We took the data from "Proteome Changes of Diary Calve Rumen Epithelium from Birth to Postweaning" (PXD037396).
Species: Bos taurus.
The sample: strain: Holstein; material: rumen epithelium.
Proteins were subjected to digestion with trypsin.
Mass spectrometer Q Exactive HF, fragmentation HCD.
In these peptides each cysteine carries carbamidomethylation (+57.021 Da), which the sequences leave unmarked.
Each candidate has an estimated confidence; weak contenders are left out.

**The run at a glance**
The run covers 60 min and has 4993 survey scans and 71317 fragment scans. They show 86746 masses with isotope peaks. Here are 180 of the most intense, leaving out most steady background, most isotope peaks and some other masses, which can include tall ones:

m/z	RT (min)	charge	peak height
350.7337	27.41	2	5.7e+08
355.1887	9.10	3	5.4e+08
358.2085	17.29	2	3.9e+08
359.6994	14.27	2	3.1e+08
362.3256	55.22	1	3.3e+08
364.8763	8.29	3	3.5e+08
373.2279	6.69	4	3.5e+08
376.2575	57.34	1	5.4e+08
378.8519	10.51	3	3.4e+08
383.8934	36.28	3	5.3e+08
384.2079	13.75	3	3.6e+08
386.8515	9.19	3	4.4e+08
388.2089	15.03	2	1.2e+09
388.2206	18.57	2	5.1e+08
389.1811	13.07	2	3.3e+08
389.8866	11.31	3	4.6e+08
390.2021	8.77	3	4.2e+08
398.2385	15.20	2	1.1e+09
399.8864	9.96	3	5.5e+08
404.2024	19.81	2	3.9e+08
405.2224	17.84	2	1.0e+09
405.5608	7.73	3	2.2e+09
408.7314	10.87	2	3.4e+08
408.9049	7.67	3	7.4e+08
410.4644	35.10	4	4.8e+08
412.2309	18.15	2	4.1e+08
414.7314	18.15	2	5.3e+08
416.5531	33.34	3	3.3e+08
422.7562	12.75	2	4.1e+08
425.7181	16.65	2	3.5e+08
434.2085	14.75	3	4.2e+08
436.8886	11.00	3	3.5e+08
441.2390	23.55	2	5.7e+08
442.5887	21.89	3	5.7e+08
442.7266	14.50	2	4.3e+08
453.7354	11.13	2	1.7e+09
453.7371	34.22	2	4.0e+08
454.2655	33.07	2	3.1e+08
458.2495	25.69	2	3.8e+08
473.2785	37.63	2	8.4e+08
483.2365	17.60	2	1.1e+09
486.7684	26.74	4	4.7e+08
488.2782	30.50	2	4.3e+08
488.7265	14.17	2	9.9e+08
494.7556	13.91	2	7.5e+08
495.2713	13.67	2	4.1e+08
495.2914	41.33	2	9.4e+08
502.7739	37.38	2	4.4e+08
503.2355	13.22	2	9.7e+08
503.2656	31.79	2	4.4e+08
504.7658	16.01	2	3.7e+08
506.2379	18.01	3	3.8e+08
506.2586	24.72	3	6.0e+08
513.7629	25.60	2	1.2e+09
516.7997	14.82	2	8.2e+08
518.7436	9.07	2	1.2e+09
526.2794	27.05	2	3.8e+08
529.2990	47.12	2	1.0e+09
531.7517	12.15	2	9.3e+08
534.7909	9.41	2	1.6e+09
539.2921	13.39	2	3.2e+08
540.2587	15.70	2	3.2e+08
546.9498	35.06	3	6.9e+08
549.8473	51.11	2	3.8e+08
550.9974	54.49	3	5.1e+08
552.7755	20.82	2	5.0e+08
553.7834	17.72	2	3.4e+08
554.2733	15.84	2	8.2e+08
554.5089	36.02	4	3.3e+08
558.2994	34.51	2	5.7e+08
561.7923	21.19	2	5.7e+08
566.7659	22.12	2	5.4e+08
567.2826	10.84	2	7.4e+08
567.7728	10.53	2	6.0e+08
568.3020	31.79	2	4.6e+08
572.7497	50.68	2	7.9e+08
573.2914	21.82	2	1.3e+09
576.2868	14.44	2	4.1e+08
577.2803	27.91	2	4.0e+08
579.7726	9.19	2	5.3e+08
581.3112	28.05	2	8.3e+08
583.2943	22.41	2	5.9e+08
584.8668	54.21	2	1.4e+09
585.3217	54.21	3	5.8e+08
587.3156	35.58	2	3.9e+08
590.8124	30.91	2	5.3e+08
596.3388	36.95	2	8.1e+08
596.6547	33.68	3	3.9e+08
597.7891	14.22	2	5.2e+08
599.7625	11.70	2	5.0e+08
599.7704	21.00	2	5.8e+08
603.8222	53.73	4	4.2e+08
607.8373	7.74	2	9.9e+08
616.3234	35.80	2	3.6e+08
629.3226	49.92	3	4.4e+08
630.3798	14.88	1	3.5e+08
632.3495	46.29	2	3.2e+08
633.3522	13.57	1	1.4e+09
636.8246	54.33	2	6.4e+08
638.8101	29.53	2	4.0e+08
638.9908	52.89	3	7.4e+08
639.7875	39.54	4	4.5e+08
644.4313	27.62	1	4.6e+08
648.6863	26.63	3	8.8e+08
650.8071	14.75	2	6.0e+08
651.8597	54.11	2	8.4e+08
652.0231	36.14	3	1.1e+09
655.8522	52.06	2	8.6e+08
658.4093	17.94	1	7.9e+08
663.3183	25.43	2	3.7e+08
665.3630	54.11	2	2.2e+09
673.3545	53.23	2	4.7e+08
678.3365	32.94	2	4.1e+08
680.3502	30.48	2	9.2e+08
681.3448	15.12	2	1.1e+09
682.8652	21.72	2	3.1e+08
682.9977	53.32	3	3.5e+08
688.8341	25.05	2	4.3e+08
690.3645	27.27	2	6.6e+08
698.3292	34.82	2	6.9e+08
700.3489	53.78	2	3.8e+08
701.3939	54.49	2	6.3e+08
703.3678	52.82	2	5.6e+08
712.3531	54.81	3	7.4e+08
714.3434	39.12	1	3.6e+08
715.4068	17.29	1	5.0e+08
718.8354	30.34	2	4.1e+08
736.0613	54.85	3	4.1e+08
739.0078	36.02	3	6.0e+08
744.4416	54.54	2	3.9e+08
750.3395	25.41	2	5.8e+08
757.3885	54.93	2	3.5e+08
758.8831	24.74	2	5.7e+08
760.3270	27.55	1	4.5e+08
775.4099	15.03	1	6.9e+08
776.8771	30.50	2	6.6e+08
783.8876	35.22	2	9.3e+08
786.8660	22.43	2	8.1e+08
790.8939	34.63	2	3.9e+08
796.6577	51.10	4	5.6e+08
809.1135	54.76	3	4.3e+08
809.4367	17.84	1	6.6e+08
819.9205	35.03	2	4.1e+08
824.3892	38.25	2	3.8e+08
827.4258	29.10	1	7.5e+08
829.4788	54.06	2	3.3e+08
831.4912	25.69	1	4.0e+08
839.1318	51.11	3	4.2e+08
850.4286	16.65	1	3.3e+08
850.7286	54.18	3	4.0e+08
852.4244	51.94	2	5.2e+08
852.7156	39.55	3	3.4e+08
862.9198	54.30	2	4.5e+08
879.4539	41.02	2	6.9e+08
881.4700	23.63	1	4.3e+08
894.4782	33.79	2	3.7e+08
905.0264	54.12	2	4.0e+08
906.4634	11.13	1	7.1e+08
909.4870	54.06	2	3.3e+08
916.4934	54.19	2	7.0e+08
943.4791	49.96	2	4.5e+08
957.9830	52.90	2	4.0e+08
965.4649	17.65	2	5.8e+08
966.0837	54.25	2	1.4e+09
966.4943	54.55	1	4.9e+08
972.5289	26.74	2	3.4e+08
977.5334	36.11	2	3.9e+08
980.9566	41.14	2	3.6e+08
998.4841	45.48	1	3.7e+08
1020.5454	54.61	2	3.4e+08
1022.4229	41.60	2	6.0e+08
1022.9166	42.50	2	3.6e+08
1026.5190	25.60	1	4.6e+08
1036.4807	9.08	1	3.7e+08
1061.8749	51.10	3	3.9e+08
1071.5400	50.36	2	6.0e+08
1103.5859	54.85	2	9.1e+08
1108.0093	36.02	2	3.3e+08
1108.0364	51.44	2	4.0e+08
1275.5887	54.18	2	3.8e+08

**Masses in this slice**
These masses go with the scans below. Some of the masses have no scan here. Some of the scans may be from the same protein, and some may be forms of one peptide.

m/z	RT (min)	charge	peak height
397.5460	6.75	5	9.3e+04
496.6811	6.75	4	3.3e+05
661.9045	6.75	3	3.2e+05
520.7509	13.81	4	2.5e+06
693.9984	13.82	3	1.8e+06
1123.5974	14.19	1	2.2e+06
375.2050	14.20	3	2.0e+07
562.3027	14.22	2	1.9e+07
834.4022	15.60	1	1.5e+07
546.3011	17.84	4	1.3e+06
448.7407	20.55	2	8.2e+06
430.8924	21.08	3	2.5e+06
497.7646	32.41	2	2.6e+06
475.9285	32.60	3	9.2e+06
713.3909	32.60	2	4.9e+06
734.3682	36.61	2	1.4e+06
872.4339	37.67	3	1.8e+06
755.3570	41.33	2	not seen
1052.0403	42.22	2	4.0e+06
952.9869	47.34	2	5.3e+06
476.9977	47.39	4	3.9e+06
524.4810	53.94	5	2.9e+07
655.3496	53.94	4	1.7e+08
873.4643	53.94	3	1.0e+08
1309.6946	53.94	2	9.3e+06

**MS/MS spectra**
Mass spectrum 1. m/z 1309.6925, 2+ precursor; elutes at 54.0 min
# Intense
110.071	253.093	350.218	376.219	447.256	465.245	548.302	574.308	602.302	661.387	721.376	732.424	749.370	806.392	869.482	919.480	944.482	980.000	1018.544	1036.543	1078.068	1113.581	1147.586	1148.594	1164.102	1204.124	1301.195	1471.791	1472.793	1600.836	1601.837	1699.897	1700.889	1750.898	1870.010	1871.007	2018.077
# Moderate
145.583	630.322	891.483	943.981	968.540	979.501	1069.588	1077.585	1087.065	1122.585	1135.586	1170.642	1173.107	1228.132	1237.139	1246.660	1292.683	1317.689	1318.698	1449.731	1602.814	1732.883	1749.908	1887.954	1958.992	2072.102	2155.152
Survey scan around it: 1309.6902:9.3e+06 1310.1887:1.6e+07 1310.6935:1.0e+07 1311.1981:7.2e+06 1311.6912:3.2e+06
ID: VIHDHFGIVEGLMTTVHAITATQK, 0.99
Protein: Glyceraldehyde-3-phosphate dehydrogenase (GAPDH, P10096)
Annotated peaks: y3 376.219; y4 447.256; y5 548.302; y6 661.387; y7 732.424; y8 869.482; y10 1069.588; y11 1170.642; y14 1471.791; y15 1600.836; y16 1699.897; y18 1870.010; b3 350.218; b4 465.245; b5 602.302; b6 749.370; b7 806.392; b8 919.480; b9 1018.544; b10 1147.586; b12 1317.689; b16 1749.908; b17^2 943.981; b18^2 979.501; b23-17^2 1228.132; a5 574.308; a6 721.376; a8 891.483; int. HD 253.093; immonium H 110.071; b17^2 iso1 944.482; b10 iso1 1148.594; b12 iso1 1318.698; y14 iso1 1472.793; y15 iso1 1601.837; y16 iso1 1700.889; b16 iso1 1750.898; y18 iso1 1871.007

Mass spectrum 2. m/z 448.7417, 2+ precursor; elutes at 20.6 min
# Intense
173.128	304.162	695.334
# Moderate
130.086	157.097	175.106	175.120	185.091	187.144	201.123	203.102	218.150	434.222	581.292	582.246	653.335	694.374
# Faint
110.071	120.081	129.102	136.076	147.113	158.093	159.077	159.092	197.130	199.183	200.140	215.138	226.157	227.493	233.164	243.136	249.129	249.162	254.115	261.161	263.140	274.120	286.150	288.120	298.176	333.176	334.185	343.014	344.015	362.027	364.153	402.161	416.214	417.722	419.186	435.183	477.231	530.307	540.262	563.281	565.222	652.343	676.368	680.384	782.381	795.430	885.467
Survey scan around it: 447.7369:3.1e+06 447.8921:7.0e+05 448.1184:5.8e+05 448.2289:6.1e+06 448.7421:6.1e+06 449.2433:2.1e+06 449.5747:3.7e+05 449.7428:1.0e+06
ID: TTIFTDAK, 0.99
Protein: Elongin-B (TCEB2, Q3SZ32)
Annotated peaks: y1 147.113; y2 218.150; y3 333.176; y4 434.222; y5 581.292; y6 694.374; y7 795.430; b2 203.102; y1-18 129.102; y1-17 130.086; y2-18 200.140; y2-17 201.123; y4-18 416.214; y5-18 563.281; y6-18 676.368; b2-18 185.091; b3-18 298.176; a2 175.106; int. TDA 288.120; int. FTD 364.153; int. IFTD 477.231; immonium F 120.081

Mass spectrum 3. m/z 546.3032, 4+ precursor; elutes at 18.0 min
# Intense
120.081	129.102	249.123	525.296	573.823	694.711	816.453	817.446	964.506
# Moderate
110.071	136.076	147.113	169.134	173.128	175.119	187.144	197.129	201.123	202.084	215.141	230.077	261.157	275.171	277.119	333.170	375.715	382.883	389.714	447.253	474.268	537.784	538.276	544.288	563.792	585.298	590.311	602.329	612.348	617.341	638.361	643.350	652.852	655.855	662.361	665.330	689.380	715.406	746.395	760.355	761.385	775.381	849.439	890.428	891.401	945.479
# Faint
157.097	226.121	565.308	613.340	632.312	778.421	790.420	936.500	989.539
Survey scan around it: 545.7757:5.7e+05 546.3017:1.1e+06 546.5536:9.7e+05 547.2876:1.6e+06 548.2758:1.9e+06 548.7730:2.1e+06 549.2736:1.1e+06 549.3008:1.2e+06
ID: VPGRPQELASPPASRPTPAPR isolated at M+1, 0.90
Protein: MICAL-like protein 1 (MICALL1, E1BBG2)
Annotated peaks: y1 175.119; y6 638.361; y10^2 525.296; y11^2 573.823; y11^3 382.883; y12^2 617.341; y13^2 652.852; y18^3 643.350; y19^3 662.361; y20^3 694.711; b2 197.129; y11-17^2 565.308; b7-18 746.395; a2 169.134

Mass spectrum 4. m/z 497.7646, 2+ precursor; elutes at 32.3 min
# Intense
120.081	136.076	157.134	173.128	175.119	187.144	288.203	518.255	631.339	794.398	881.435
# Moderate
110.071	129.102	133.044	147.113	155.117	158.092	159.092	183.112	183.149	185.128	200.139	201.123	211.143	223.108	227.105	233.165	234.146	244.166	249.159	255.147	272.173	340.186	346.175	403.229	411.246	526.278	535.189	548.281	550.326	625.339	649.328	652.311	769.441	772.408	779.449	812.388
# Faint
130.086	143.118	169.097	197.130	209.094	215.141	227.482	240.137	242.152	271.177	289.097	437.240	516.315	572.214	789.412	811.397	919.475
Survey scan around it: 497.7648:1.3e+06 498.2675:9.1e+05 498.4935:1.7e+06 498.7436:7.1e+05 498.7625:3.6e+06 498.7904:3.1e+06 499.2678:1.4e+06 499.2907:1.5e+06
ID: LSDYEVIR, 0.99
Protein: THO complex subunit 7 (THOC7, A0AAF7AES6)
Annotated peaks: y1 175.119; y2 288.203; y4 516.315; y5^2 340.186; y6 794.398; y7 881.435; b2 201.123; y1-17 158.092; y2-17 271.177; b2-18 183.112; a2 173.128; immonium Y 136.076
Probable co-eluting peptide: CPENAFFVDHVR, charge 3, m/z 497.57; its peaks: y3 411.246; b5 572.214; y5 625.339; y6 772.408; y7 919.475

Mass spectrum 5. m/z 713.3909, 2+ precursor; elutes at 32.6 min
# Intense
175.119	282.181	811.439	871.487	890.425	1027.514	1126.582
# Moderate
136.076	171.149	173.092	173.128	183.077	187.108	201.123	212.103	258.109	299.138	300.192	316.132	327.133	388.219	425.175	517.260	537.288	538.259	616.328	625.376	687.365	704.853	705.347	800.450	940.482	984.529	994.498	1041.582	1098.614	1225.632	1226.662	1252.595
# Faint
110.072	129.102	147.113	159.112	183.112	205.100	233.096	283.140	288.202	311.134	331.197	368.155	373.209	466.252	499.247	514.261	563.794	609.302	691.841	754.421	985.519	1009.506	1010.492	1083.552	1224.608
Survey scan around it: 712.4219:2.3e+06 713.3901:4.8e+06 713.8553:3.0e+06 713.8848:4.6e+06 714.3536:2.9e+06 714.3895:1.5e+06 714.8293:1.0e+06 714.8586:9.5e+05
ID: LSVVSEGESHLLR, 0.99
Protein: PDZ and LIM domain protein 2 (PDLIM2, Q3T0C8)
Annotated peaks: y1 175.119; y2 288.202; y5 625.376; y6 754.421; y7 811.439; y8 940.482; y9 1027.514; y9^2 514.261; y10 1126.582; y10^2 563.794; b2 201.123; b3 300.192; y9-18 1009.506; y9-17 1010.492; b2-18 183.112; b3-18 282.181; a2 173.128; int. SV-28 159.112; int. SV 187.108; int. SVVS 373.209; immonium H 110.072
Probable co-eluting peptide: EAGAGGLAIAVEGPSK, charge 2, m/z 713.88; its peaks: y1 147.113; b3 258.109; y3 331.197; y4 388.219; y5 517.260; y6 616.328; y7 687.365; y8 800.450; y9 871.487; y12 1098.614

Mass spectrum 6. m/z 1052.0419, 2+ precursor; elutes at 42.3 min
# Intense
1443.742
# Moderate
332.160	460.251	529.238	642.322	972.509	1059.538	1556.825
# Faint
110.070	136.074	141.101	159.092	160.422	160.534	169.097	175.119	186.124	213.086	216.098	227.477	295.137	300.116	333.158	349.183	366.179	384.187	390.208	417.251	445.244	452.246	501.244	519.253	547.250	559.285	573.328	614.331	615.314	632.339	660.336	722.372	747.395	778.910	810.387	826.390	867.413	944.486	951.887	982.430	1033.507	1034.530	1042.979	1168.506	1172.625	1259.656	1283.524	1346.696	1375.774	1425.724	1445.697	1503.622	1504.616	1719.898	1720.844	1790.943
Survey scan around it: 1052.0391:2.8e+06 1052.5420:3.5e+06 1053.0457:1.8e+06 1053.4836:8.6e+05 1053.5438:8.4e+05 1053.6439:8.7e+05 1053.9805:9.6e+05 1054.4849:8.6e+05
ID: GGTPAYLPSSLSPQSSLPTSR, 0.99
Protein: PDZ and LIM domain protein 2 (PDLIM2, Q3T0C8)
Annotated peaks: y1 175.119; y4 460.251; y5 573.328; y7 747.395; y9 972.509; y10 1059.538; y11 1172.625; y12 1259.656; y13 1346.696; y14 1443.742; y14^2 722.372; y15 1556.825; y15^2 778.910; y16 1719.898; y17 1790.943; y18^2 944.486; b3 216.098; b5 384.187; b6 547.250; b7 660.336; b4-18 295.137; b5-18 366.179; b6-18 529.238; b7-18 642.322; a6 519.253; a7 632.339; int. PA-28 141.101; int. PA 169.097; int. PAY 332.160; int. PAYL 445.244; immonium Y 136.074

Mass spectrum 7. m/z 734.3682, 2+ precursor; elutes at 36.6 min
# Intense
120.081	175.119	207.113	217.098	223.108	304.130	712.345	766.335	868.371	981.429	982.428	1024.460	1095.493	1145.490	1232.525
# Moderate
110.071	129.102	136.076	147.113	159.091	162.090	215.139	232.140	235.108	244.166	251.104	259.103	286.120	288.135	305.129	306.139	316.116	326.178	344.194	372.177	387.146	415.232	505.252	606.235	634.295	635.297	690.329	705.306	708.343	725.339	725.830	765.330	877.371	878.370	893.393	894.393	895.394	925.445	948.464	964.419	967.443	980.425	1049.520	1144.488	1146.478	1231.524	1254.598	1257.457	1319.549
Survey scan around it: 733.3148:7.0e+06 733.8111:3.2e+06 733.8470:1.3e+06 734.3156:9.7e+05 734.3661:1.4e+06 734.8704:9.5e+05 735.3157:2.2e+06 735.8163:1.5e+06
ID: not identified

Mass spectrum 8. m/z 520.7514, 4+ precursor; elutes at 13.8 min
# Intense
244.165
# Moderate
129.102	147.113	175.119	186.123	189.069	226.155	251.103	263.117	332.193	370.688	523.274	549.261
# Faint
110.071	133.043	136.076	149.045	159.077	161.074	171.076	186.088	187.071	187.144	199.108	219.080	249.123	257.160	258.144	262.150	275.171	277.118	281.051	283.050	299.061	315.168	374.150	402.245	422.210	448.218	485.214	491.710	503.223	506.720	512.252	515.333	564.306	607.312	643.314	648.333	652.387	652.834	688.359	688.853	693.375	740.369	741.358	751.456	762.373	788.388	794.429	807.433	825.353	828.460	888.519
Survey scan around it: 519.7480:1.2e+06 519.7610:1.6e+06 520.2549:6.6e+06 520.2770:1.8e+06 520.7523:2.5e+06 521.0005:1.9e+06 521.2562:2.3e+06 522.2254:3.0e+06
ID: TPSSTCAACQQHVHLVQR, 0.90
Protein: MICAL-like protein 1 (MICALL1, E1BBG2)
Annotated peaks: y1 175.119; y3 402.245; y4 515.333; y5 652.387; y6 751.456; y7 888.519; y10^2 652.834; y11^2 688.359; b2 199.108; y9-17^2 564.306; a3 258.144; immonium H 110.071; immonium C(cam) 133.043

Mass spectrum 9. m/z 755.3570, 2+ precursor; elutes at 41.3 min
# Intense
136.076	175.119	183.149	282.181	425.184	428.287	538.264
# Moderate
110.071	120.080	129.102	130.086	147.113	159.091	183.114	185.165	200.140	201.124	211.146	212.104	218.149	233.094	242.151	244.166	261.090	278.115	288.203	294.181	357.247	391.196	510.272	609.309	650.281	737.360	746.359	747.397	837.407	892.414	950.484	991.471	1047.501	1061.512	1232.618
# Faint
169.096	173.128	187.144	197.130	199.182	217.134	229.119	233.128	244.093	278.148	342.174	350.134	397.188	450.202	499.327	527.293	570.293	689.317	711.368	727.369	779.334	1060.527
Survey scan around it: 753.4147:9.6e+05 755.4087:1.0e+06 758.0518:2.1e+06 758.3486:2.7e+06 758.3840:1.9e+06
ID: YNLQVLEAEGDMK, 0.90
Protein: FAD synthase (FLAD1, F6R6Q1)
Annotated peaks: y1 147.113; y2 278.148; y4 450.202; y6 650.281; y7 779.334; y8 892.414; y9 991.471; y11 1232.618; b2 278.115; b3 391.196; b9 1060.527; y1-18 129.102; y1-17 130.086; b2-17 261.090; p-18^2 746.359; immonium Y 136.076

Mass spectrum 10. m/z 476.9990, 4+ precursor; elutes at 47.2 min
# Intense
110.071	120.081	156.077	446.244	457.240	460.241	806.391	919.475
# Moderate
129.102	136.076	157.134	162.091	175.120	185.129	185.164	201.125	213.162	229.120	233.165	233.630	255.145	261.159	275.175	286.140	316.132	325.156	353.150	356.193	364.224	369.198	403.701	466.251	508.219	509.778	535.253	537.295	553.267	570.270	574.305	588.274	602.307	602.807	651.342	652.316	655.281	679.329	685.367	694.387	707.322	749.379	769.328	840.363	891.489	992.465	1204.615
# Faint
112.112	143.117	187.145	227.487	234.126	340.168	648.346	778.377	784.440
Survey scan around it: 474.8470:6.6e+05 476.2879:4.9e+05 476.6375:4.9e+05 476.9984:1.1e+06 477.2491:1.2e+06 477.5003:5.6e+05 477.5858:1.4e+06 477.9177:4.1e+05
Compared with scan 1, this peptide measures about 713.40 Da lighter. Shared peaks include that scan's b5, b6, b7 and b8. Shifted by that mass: that scan's y8 to 156.077 (y1 here), y10 to 356.193 (y3 here), y11 to 457.240 (y4 here).
ID: VIHDHFGIVEGLMTTVH, 0.99
Protein: Glyceraldehyde-3-phosphate dehydrogenase (GAPDH, P10096)
Annotated peaks: y1 156.077; y2 255.145; y3 356.193; y4 457.240; y4^2 229.120; y5 588.274; y14^2 778.377; b2 213.162; b5 602.307; b6 749.379; b7 806.391; b7^2 403.701; b8 919.475; b8^2 460.241; b9^2 509.778; b10^2 574.305; b11 1204.615; b11^2 602.807; y5-18 570.270; a2 185.164; a8 891.489; int. TV 201.125; int. VEG 286.140; immonium H 110.071; immonium F 120.081

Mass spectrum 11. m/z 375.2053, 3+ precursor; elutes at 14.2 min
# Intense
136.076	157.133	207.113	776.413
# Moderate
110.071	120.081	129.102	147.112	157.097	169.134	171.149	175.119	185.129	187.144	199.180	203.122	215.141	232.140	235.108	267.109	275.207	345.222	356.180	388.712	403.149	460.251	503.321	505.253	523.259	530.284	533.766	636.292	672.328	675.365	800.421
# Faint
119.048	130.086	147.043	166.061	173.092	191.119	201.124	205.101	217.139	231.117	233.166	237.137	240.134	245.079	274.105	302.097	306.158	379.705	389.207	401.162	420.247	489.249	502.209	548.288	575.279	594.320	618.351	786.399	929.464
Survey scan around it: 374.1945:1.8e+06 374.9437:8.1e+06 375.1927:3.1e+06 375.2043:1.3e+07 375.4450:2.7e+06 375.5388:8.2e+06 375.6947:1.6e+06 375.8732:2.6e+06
ID: YALTGDEVKK, 0.99
Protein: Small ribosomal subunit protein eS4 (RPS4, P79103)
Annotated peaks: y1 147.112; y2 275.207; y4 503.321; y5 618.351; y6 675.365; y7 776.413; y7^2 388.712; b2 235.108; b9^2 489.249; y1-18 129.102; y1-17 130.086; y7-18^2 379.705; a2 207.113; int. TGD 274.105; int. GDE 302.097; int. TGDE 403.149; immonium Y 136.076

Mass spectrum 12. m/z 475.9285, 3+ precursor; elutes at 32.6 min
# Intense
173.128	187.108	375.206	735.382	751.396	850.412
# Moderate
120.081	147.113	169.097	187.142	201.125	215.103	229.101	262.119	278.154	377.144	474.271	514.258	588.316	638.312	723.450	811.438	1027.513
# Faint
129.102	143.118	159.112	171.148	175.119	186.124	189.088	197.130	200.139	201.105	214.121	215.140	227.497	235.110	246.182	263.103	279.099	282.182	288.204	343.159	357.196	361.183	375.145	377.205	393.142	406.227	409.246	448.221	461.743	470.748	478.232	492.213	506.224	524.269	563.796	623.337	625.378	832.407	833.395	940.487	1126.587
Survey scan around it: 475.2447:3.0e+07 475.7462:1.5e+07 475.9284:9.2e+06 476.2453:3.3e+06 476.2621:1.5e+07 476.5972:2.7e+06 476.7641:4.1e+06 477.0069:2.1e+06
Same neutral mass as scan 5, at another charge and at about the same time. The peaks in common include scan 5's y2, y5, y7, y8, y9, y9^2, y10 and y10^2.
ID: LSVVSEGESHLLR, 0.99
Protein: PDZ and LIM domain protein 2 (PDLIM2, Q3T0C8)
Annotated peaks: y1 175.119; y2 288.204; y5 625.378; y7 811.438; y7^2 406.227; y8 940.487; y8^2 470.748; y9 1027.513; y9^2 514.258; y10 1126.587; y10^2 563.796; b2 201.125; y8-18^2 461.743; b3-18 282.182; a2 173.128
Probable co-eluting peptide: VDFNVPMK, charge 2, m/z 475.24; its peaks: y1 147.113; b2 215.103; y2 278.154; y3 375.206; y4 474.271; y5 588.316; y6 735.382; y7 850.412

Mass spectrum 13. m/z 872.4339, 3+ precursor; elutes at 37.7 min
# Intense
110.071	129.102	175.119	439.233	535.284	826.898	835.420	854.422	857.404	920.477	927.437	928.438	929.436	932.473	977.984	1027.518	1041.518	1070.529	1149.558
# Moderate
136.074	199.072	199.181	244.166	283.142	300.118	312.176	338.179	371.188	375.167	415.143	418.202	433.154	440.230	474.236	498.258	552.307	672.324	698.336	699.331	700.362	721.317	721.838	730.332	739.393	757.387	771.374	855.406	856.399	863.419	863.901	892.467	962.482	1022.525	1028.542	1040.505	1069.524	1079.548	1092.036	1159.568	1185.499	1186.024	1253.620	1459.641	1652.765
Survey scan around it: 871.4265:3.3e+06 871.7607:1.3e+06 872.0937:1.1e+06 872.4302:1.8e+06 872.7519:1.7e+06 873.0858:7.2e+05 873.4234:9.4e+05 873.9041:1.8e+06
ID: KVQSDQYIPEEDIHGEIDTIER isolated at M+1, 0.60
Protein: MICAL-like protein 1 (MICALL1, E1BBG2), if the peptide is right
Annotated peaks: y1 175.119; y8 932.473; y9 1069.524; y14 1652.765; y14^2 826.898; b8 962.482; b9-18 1041.518; immonium H 110.071; immonium Y 136.074; y9 iso1 1070.529

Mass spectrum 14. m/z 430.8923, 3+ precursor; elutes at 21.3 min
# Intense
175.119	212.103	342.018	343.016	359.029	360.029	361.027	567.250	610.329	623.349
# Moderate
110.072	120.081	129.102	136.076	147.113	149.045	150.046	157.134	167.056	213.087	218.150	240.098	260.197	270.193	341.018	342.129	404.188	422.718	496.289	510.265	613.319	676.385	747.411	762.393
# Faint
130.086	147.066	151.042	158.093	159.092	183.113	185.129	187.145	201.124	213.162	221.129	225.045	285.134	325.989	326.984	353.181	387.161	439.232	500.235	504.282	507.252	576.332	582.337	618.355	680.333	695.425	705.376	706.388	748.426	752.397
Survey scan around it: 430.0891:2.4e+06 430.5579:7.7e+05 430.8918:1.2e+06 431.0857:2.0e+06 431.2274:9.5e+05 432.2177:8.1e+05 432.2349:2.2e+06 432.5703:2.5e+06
ID: none found

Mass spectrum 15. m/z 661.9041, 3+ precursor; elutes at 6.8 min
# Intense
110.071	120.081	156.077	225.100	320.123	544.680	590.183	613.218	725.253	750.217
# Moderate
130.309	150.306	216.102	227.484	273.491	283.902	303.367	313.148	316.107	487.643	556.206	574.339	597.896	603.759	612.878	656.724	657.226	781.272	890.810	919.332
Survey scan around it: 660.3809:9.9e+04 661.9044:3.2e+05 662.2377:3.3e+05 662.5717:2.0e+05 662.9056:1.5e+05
ID: FGDSQHSHSGGHCGGCCH, 0.99
Protein: N-alpha-acetyltransferase 40 (NAA40, F6REB9)
Annotated peaks: y1 156.077; y2 316.107; y5 590.183; y6 750.217; y10^2 544.680; y11^2 613.218; y12^2 656.724; y13^2 725.253; b3 320.123; int. HS 225.100; immonium H 110.071; immonium F 120.081; y12^2 iso1 657.226

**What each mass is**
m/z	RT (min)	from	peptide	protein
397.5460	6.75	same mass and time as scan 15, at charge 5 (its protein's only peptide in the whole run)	FGDSQHSHSGGHCGGCCH	NAA40 (rests on one peptide)
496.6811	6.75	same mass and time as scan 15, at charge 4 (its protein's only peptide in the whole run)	FGDSQHSHSGGHCGGCCH	NAA40 (rests on one peptide)
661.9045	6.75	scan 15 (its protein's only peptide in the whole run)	FGDSQHSHSGGHCGGCCH	NAA40 (rests on one peptide)
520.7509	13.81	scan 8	TPSSTCAACQQHVHLVQR	MICALL1
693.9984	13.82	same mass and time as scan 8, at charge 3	TPSSTCAACQQHVHLVQR	MICALL1
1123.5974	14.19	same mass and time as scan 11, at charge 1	YALTGDEVKK	RPS4
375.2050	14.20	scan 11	YALTGDEVKK	RPS4
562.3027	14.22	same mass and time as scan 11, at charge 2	YALTGDEVKK	RPS4
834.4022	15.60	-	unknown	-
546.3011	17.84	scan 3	VPGRPQELASPPASRPTPAPR isolated at M+1	MICALL1
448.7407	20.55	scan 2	TTIFTDAK	TCEB2
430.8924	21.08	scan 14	unknown	-
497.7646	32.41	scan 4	LSDYEVIR	THOC7
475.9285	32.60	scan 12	LSVVSEGESHLLR	PDLIM2
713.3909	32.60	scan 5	LSVVSEGESHLLR	PDLIM2
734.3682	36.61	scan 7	unknown	-
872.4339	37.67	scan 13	KVQSDQYIPEEDIHGEIDTIER isolated at M+1 (uncertain)	MICALL1, if the peptide is right
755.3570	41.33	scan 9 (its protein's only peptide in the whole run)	YNLQVLEAEGDMK	FLAD1 (rests on one peptide)
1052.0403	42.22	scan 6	GGTPAYLPSSLSPQSSLPTSR	PDLIM2
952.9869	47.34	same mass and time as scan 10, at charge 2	VIHDHFGIVEGLMTTVH	GAPDH
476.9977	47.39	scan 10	VIHDHFGIVEGLMTTVH	GAPDH
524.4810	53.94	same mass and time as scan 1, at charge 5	VIHDHFGIVEGLMTTVHAITATQK	GAPDH
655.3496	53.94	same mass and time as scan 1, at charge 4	VIHDHFGIVEGLMTTVHAITATQK	GAPDH
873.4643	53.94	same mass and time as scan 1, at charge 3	VIHDHFGIVEGLMTTVHAITATQK	GAPDH
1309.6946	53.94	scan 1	VIHDHFGIVEGLMTTVHAITATQK	GAPDH

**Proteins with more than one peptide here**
- Scans 1 and 10: 2 peptides of Glyceraldehyde-3-phosphate dehydrogenase (GAPDH, P10096). These scans cover residues 161-184 of its 333 residues.
- Scans 3 and 8: 2 peptides of MICAL-like protein 1 (MICALL1, E1BBG2). These scans cover residues 159-176 and 283-303 of its 853 residues. Scan 13 may belong here too.
- Scans 5, 6 and 12: 2 peptides of PDZ and LIM domain protein 2 (PDLIM2, Q3T0C8). These scans cover residues 201-213 and 251-271 of its 348 residues.